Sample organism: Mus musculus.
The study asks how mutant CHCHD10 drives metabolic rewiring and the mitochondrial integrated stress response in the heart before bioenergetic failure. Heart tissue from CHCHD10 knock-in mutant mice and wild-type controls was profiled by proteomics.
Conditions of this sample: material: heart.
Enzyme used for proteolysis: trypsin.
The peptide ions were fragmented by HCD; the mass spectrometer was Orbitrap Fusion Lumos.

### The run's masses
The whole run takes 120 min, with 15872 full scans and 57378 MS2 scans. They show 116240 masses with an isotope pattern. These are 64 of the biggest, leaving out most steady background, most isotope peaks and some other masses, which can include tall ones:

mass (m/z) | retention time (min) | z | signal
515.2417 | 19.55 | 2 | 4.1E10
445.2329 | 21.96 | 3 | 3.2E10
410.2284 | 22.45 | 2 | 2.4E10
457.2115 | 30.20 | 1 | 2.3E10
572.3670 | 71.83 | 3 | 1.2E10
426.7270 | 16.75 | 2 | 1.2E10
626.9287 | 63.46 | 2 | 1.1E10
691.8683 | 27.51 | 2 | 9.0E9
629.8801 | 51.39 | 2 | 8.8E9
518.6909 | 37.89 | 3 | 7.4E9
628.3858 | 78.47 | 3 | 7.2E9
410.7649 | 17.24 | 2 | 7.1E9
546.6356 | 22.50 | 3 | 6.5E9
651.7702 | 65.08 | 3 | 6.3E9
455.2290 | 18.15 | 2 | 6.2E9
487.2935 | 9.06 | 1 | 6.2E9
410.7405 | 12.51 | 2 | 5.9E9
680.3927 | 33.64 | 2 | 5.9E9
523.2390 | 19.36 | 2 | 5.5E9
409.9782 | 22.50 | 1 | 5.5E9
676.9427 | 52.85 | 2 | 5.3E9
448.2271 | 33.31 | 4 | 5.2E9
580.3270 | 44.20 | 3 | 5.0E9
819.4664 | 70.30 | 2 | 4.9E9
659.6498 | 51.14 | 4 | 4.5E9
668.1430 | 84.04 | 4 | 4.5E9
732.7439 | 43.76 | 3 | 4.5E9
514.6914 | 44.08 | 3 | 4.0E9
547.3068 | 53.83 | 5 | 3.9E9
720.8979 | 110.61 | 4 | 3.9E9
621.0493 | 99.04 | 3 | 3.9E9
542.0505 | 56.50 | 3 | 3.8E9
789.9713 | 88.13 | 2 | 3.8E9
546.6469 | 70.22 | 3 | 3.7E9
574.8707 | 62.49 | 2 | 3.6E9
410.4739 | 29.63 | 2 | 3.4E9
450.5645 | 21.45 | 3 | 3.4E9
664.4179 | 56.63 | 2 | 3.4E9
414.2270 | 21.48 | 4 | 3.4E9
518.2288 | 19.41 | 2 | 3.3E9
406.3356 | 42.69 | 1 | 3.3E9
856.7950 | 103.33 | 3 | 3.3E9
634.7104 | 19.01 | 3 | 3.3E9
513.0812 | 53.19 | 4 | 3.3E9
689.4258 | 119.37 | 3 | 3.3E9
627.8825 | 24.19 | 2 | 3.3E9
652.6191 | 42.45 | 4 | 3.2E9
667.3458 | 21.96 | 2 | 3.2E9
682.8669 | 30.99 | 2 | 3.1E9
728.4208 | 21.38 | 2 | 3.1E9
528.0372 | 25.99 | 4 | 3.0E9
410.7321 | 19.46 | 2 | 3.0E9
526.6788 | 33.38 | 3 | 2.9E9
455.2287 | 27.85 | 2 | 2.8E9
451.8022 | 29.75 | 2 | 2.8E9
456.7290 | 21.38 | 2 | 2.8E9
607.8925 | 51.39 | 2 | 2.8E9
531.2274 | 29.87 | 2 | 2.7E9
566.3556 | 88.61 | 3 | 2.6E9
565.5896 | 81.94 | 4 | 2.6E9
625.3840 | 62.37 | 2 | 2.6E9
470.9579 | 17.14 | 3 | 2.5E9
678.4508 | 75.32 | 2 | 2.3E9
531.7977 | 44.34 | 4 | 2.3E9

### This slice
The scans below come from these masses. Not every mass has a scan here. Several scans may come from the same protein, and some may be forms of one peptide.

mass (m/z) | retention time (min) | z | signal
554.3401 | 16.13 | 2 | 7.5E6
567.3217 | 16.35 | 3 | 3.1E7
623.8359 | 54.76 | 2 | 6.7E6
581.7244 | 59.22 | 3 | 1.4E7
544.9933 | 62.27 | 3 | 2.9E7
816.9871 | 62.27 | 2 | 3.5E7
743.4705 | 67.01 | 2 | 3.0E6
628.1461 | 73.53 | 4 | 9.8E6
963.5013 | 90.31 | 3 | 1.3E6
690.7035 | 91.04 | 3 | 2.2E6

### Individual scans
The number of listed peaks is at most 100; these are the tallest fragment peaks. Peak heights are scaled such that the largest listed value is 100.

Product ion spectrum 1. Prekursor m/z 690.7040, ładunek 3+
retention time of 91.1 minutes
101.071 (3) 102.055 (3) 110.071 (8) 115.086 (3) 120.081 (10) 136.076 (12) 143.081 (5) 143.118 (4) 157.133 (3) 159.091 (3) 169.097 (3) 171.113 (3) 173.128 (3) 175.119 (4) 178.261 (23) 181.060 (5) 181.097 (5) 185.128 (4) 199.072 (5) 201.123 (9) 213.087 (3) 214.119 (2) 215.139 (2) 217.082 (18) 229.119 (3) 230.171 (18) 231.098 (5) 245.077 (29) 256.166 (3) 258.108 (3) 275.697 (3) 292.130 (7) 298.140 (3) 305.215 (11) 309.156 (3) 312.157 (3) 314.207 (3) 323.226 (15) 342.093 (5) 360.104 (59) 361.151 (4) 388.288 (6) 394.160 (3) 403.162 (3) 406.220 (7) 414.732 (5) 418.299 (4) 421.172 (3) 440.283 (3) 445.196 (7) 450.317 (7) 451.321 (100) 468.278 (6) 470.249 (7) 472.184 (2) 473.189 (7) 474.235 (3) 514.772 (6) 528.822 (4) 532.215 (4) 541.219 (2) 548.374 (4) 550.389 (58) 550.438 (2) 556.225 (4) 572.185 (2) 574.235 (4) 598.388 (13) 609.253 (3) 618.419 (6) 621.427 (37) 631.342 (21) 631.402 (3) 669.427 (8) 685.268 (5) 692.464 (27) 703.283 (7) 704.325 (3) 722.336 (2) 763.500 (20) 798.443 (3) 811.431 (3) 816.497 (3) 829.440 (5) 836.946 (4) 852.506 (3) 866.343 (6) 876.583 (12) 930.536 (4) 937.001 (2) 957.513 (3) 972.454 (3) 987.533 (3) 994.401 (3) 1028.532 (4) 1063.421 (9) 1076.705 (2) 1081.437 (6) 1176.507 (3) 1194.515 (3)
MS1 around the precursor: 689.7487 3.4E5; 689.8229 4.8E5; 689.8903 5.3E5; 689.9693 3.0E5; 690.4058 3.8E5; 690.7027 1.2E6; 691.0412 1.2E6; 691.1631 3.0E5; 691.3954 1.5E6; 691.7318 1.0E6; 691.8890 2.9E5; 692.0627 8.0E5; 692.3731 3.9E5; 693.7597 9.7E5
Fragment annotation: 451.321 (y1+); 550.389 (y2+); 275.697 (y2++); 621.427 (y3+); 692.464 (y4+); 763.500 (y5+); 876.583 (y6+); 1076.705 (y8+); 245.077 (b2+); 360.104 (b3+); 473.189 (b4+); 574.235 (b5+); 703.283 (b6+); 866.343 (b7+); 994.401 (b8+); 1081.437 (b9+); 1194.515 (b10+); 342.093 (b3-H2O+); 556.225 (b5-H2O+); 685.268 (b6-H2O+); 1063.421 (b9-H2O+); 1176.507 (b10-H2O+); 217.082 (a2+); 445.196 (a4+); 115.086 (int AA-CO); 143.081 (int AA); 143.118 (int AV-CO); 157.133 (int LA-CO); 171.113 (int AV); 173.128 (int SI-CO); 185.128 (int LA); 201.123 (int SI); 213.087 (int TE-H2O); 214.119 (int AAA); 215.139 (int IT); 229.119 (int DI); 231.098 (int TE); 256.166 (int LAA); 292.130 (int YQ); 314.207 (int SIL); 394.160 (int TEY); 403.162 (int EYQ-H2O); 421.172 (int EYQ); 101.071 (immonium Q); 102.055 (immonium E); 136.076 (immonium Y); 305.215 (cleaved tag)
Best candidate: DEDITEYQSILAAAVK(+304.21)
ID confidence: firm, 99%

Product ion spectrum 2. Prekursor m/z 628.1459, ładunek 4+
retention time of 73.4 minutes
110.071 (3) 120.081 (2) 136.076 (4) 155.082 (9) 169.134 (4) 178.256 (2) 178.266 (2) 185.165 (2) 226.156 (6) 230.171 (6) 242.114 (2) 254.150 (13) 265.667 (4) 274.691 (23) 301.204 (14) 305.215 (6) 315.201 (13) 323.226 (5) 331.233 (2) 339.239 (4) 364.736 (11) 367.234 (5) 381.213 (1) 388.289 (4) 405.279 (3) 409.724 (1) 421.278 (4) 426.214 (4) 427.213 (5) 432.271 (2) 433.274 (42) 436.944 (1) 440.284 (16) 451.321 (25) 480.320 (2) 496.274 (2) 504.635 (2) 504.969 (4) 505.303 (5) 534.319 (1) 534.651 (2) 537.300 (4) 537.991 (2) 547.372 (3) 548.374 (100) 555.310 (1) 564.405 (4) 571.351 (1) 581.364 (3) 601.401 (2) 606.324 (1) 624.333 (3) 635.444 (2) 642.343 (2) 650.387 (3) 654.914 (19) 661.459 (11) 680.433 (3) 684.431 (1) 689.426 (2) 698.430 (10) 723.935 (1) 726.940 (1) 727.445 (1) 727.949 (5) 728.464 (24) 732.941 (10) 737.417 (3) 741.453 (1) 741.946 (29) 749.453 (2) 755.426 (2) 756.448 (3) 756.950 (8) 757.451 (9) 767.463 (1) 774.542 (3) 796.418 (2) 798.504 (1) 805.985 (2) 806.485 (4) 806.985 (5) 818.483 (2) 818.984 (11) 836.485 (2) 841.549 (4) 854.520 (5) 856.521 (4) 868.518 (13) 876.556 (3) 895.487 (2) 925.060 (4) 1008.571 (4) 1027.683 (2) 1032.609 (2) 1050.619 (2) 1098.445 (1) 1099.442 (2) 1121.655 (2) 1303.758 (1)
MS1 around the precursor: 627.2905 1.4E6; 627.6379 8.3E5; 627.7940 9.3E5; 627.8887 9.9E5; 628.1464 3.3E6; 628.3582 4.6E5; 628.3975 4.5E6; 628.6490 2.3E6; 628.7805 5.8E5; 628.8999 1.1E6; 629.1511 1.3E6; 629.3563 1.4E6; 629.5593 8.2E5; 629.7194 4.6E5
Fragment annotation: 451.321 (y1+); 548.374 (y2+); 274.691 (y2++); 661.459 (y3+); 331.233 (y3++); 774.542 (y4+); 367.234 (b4++); 868.518 (b11++); 925.060 (b12++); 689.426 (int AANK(+304.21)); 305.215 (cleaved tag)
Best candidate: QAK(+304.21)TLNSAANK(+304.21)LIPK(+304.21)
ID confidence: tentative, 40%
Alternatives: other (tentative, 60%)

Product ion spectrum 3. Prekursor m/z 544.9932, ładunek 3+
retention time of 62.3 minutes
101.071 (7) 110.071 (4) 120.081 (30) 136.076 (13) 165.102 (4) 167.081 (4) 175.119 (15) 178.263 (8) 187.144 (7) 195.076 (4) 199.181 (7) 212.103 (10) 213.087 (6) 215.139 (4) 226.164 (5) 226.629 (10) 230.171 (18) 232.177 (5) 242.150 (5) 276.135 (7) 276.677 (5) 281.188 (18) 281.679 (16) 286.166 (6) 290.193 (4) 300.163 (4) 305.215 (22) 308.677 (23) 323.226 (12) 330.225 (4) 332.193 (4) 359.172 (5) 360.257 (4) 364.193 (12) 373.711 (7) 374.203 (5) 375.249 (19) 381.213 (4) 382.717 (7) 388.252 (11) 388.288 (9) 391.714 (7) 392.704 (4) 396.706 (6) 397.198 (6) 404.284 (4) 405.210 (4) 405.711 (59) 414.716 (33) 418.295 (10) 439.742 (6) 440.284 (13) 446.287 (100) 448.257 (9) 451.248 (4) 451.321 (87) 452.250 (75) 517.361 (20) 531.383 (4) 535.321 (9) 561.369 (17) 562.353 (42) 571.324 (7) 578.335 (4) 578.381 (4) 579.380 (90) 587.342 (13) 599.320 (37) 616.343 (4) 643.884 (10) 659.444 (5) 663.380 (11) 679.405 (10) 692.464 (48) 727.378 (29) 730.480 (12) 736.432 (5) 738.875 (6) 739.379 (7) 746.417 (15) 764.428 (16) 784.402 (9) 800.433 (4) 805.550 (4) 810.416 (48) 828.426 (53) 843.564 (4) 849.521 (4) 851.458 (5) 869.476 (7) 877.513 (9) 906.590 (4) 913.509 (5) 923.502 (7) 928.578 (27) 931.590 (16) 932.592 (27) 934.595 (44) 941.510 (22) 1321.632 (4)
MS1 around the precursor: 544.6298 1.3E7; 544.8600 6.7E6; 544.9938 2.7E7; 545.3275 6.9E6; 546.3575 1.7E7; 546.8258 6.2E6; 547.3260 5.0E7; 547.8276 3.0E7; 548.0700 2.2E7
Fragment annotation: 451.321 (y1+); 226.164 (y1++); 579.380 (y2+); 290.193 (y2++); 692.464 (y3+); 805.550 (y4+); 906.590 (y5+); 452.250 (b1+); 599.320 (b2+); 727.378 (b3+); 828.426 (b4+); 941.510 (b5+); 561.369 (y2-H2O+); 562.353 (y2-NH3+); 281.679 (y2-NH3++); 535.321 (b2-CH4SO+); 663.380 (b3-CH4SO+); 764.428 (b4-CH4SO+); 810.416 (b4-H2O+); 877.513 (b5-CH4SO+); 923.502 (b5-H2O+); 571.324 (a2+); 800.433 (a4+); 913.509 (a5+); 101.071 (immonium Q); 120.081 (immonium F); 305.215 (cleaved tag)
Best candidate: (+304.21)-M(+15.99)FQTLIQK(+304.21)
ID confidence: firm, 99%

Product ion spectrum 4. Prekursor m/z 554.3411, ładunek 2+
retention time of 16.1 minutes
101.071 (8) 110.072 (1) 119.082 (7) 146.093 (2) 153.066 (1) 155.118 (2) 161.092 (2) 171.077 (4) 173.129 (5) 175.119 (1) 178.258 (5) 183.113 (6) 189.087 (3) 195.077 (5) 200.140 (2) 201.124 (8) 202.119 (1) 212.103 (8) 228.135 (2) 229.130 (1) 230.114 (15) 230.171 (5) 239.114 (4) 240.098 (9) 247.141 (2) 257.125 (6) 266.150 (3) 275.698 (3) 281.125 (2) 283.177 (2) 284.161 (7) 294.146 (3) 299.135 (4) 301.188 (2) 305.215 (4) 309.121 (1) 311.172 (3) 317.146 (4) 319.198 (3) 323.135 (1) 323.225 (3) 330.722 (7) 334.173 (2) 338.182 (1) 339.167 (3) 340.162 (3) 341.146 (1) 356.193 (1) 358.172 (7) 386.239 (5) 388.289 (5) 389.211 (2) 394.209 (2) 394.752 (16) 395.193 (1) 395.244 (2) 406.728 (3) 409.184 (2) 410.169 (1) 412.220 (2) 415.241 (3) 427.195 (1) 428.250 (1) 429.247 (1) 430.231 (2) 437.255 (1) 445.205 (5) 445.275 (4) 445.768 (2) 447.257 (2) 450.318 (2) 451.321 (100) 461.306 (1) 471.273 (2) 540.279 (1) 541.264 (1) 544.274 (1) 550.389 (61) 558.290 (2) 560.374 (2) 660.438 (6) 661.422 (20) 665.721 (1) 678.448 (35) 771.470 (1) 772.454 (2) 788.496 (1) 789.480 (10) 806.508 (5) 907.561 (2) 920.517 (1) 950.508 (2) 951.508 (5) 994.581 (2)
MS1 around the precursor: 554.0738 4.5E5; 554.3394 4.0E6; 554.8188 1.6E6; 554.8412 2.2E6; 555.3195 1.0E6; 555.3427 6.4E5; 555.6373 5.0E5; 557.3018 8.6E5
Fragment annotation: 451.321 (y1+); 550.389 (y2+); 678.448 (y3+); 806.508 (y4+); 907.561 (y5+); 994.581 (y6+); 201.124 (b2+); 430.231 (b4+); 558.290 (b5+); 660.438 (y3-H2O+); 661.422 (y3-NH3+); 788.496 (y4-H2O+); 789.480 (y4-NH3+); 395.244 (y4-NH3++); 445.275 (y5-H2O++); 445.768 (y5-NH3++); 183.113 (b2-H2O+); 284.161 (b3-H2O+); 412.220 (b4-H2O+); 540.279 (b5-H2O+); 541.264 (b5-NH3+); 173.129 (a2+); 161.092 (int ST-CO); 171.077 (int ST-H2O); 189.087 (int ST); 200.140 (int QV-CO); 202.119 (int TQ-CO); 212.103 (int TQ-H2O); 228.135 (int QV); 229.130 (int QQ-CO); 230.114 (int TQ); 257.125 (int QQ); 299.135 (int STQ-H2O); 317.146 (int STQ); 340.162 (int TQQ-H2O); 356.193 (int QQV); 358.172 (int TQQ); 445.205 (int STQQ); 101.071 (immonium Q); 305.215 (cleaved tag)
Best candidate: ISTQQVK(+304.21)
ID confidence: firm, 99%

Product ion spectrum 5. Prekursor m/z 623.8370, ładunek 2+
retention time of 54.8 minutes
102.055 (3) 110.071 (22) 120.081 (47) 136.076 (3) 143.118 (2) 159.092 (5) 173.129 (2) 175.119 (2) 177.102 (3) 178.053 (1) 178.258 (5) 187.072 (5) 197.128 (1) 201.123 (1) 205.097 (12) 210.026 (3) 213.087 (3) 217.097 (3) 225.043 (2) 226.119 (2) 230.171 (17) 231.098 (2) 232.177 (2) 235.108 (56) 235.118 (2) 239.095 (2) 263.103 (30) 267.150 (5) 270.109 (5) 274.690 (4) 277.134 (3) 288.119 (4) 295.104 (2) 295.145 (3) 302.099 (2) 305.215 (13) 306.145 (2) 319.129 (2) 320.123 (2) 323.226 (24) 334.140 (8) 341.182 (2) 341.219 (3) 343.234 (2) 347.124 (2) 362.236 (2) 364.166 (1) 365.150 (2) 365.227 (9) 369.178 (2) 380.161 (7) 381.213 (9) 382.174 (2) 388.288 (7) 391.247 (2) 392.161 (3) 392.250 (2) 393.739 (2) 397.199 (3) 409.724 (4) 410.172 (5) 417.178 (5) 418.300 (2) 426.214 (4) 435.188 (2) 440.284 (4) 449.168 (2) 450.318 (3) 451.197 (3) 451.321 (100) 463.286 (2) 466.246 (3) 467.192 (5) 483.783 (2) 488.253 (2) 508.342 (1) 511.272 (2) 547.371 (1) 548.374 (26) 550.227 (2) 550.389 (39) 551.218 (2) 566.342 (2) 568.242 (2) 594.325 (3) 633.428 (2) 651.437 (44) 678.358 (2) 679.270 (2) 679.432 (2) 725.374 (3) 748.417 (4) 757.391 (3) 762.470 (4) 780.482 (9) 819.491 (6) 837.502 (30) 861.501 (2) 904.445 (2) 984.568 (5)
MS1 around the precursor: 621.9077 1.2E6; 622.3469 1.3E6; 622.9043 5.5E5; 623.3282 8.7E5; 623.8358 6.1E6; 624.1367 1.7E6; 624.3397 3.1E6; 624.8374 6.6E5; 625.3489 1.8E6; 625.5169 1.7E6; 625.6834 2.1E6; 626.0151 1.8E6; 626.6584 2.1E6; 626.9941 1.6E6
Fragment annotation: 451.321 (y1+); 550.389 (y2+); 651.437 (y3+); 780.482 (y4+); 837.502 (y5+); 984.568 (y6+); 263.103 (b2+); 410.172 (b3+); 467.192 (b4+); 633.428 (y3-H2O+); 762.470 (y4-H2O+); 819.491 (y5-H2O+); 483.783 (y6-H2O++); 392.161 (b3-H2O+); 679.270 (b6-H2O+); 235.108 (a2+); 382.174 (a3+); 173.129 (int TV-CO); 177.102 (int FG-CO); 187.072 (int GE); 201.123 (int TV); 205.097 (int FG); 213.087 (int ET-H2O); 231.098 (int ET); 267.150 (int FF-CO); 270.109 (int GET-H2O); 288.119 (int GET); 295.145 (int FF); 334.140 (int FGE); 435.188 (int FGET); 102.055 (immonium E); 120.081 (immonium F); 305.215 (cleaved tag)
Best candidate: DFFGETVK(+304.21)
ID confidence: firm, 99%

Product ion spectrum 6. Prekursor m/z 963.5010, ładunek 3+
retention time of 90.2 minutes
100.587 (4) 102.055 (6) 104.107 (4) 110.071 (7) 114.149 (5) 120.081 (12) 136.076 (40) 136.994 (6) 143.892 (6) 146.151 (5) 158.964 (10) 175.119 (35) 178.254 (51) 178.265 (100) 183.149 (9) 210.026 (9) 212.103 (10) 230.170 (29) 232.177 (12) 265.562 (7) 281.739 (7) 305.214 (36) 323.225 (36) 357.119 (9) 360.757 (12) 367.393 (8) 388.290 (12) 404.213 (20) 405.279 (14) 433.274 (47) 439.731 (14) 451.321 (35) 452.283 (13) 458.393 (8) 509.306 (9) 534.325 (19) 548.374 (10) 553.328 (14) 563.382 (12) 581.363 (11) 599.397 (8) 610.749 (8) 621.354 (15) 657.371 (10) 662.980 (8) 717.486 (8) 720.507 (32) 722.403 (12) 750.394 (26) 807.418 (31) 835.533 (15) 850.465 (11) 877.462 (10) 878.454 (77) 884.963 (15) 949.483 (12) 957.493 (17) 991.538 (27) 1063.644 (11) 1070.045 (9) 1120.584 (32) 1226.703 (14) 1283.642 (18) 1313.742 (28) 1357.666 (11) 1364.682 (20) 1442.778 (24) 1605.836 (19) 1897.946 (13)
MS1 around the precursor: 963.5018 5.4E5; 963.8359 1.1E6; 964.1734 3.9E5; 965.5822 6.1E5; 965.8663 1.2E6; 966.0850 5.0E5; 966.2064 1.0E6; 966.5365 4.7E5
Fragment annotation: 175.119 (y1+); 720.507 (y3+); 360.757 (y3++); 835.533 (y4+); 1063.644 (y6+); 1226.703 (y7+); 1313.742 (y8+); 657.371 (y8++); 1442.778 (y9+); 1605.836 (y10+); 884.963 (y11++); 1897.946 (y12+); 949.483 (y12++); 1070.045 (y15++); 433.274 (b1+); 534.325 (b2+); 621.354 (b3+); 750.394 (b4+); 807.418 (b5+); 878.454 (b6+); 991.538 (b7+); 1120.584 (b8+); 1283.642 (b9+); 405.279 (a1+); 722.403 (a4+); 850.465 (a6+); 957.493 (parent-H2O+++); 102.055 (immonium E); 136.076 (immonium Y); 305.214 (cleaved tag)
Best candidate: (+304.21)-QTSEGAIEYYESYVEDLK(+304.21)R
ID confidence: firm, 99%

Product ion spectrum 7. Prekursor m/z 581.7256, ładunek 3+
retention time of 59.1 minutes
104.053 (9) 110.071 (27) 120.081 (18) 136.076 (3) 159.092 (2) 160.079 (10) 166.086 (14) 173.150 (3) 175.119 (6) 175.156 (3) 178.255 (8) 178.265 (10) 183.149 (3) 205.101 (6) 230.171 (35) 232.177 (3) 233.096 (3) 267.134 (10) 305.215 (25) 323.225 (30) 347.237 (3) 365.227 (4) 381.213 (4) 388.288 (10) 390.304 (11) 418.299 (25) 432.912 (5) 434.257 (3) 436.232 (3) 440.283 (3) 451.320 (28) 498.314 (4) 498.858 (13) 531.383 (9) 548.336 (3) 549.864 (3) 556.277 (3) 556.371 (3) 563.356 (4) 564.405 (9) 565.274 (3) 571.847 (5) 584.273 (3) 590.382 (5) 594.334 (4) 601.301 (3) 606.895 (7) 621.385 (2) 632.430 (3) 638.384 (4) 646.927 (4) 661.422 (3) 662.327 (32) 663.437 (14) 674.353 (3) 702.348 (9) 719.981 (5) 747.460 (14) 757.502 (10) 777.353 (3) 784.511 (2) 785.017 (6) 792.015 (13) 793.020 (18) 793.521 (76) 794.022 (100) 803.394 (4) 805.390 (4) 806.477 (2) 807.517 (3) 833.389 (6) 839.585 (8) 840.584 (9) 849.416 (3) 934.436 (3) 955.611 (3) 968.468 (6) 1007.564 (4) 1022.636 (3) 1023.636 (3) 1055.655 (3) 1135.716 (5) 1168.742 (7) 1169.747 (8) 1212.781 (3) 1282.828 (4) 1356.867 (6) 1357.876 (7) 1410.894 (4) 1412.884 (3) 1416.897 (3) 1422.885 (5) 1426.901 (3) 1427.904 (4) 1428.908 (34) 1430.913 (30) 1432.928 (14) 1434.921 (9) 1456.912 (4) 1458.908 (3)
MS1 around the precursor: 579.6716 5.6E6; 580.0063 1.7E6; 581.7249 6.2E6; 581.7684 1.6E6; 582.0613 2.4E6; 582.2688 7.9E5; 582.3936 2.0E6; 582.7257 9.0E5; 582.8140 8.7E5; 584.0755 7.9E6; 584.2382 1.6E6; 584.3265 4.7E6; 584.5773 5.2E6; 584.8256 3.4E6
Fragment annotation: 451.320 (y1+); 564.405 (y2+); 498.858 (y3++); 556.371 (y4++); 1212.781 (y5+); 606.895 (y5++); 663.437 (y6++); 418.299 (b1+); 531.383 (b2+); 632.430 (b3+); 747.460 (b4+); 590.382 (b5++); 646.927 (b6++); 390.304 (a1+); 305.215 (cleaved tag)
Best candidate: (+304.21)-ILTDK(+304.21)LK(+304.21)
ID confidence: firm, 99%

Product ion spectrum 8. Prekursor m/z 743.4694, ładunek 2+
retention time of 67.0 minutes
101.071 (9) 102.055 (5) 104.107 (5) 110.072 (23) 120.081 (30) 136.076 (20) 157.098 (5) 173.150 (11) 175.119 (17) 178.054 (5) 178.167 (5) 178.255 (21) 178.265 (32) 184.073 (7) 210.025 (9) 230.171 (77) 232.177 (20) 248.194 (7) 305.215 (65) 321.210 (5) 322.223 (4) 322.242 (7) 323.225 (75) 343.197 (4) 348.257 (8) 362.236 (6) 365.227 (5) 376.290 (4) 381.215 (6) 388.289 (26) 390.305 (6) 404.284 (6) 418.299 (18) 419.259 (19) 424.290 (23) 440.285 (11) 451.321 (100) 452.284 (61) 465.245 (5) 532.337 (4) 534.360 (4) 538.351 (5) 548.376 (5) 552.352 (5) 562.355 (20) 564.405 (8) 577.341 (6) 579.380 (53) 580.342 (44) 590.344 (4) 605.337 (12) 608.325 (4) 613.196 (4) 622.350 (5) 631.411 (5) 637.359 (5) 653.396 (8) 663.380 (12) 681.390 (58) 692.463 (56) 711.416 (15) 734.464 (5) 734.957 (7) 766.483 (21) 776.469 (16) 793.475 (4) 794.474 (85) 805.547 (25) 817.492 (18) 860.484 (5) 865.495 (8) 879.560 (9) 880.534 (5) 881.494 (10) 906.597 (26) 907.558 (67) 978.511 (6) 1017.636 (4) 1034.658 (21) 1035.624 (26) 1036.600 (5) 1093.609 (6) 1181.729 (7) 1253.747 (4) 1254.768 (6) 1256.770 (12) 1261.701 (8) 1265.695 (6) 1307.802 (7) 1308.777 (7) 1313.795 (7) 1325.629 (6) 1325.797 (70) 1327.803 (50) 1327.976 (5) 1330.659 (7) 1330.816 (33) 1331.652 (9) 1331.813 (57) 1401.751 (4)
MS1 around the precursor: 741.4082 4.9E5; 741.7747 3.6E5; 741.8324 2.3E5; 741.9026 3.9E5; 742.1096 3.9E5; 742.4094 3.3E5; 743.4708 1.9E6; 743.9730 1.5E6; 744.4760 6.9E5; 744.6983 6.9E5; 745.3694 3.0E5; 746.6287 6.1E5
Compared with scan 3, the neutral mass is about 147.03 Da lighter. Shared peaks include that scan's y1+, y2+, y3+, y4+ and y5+. Moved by the same mass: that scan's b2+ to 452.284 (b1+ here), b3+ to 580.342 (b2+ here), b4+ to 681.390 (b3+ here), b5+ to 794.474 (b4+ here).
Fragment annotation: 451.321 (y1+); 579.380 (y2+); 692.463 (y3+); 805.547 (y4+); 906.597 (y5+); 1034.658 (y6+); 452.284 (b1+); 580.342 (b2+); 681.390 (b3+); 794.474 (b4+); 907.558 (b5+); 1035.624 (b6+); 562.355 (y2-NH3+); 1017.636 (y6-NH3+); 663.380 (b3-H2O+); 776.469 (b4-H2O+); 424.290 (a1+); 552.352 (a2+); 653.396 (a3+); 766.483 (a4+); 879.560 (a5+); 734.464 (parent-H2O++); 734.957 (parent-NH3++); 343.197 (int QTL); 101.071 (immonium Q); 120.081 (immonium F); 305.215 (cleaved tag)
Best candidate: (+304.21)-FQTLIQK(+304.21)
ID confidence: good, 90%
Alternatives: (+304.21)-FQTLLQK(+304.21) (speculative, 10%)
The I/L forms fit the peaks equally well.

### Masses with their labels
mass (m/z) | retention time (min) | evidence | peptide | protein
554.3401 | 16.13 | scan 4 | ISTQQVK(+304.21) | Gstk1
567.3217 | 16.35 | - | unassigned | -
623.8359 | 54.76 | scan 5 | DFFGETVK(+304.21) | Gstk1
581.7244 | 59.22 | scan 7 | (+304.21)-ILTDK(+304.21)LK(+304.21) | Tpm3
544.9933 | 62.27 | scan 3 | (+304.21)-M(+15.99)FQTLIQK(+304.21) | Atp5mj
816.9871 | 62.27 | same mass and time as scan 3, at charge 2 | (+304.21)-M(+15.99)FQTLIQK(+304.21) | Atp5mj
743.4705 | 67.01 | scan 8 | (+304.21)-FQTLIQK(+304.21) | Atp5mj (or a close relative)
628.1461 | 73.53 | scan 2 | QAK(+304.21)TLNSAANK(+304.21)LIPK(+304.21) (only a guess) | Rufy3, if the peptide is right
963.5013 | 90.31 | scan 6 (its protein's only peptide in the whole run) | (+304.21)-QTSEGAIEYYESYVEDLK(+304.21)R | Parp4 (rests on one peptide)
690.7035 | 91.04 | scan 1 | DEDITEYQSILAAAVK(+304.21) | Gstk1

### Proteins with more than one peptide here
- Scans 1, 4 and 5: 3 peptides of Glutathione S-transferase kappa 1 (Gstk1, Q9DCM2). These scans cover residues 86-93, 129-144 and 159-165 of its 226 residues.
- Scans 3 and 8: 2 peptides of ATP synthase F(0) complex subunit j, mitochondrial (Atp5mj, P56379). These scans cover residues 1-8 of its 58 residues. 1 of the peptides could also come from a close relative.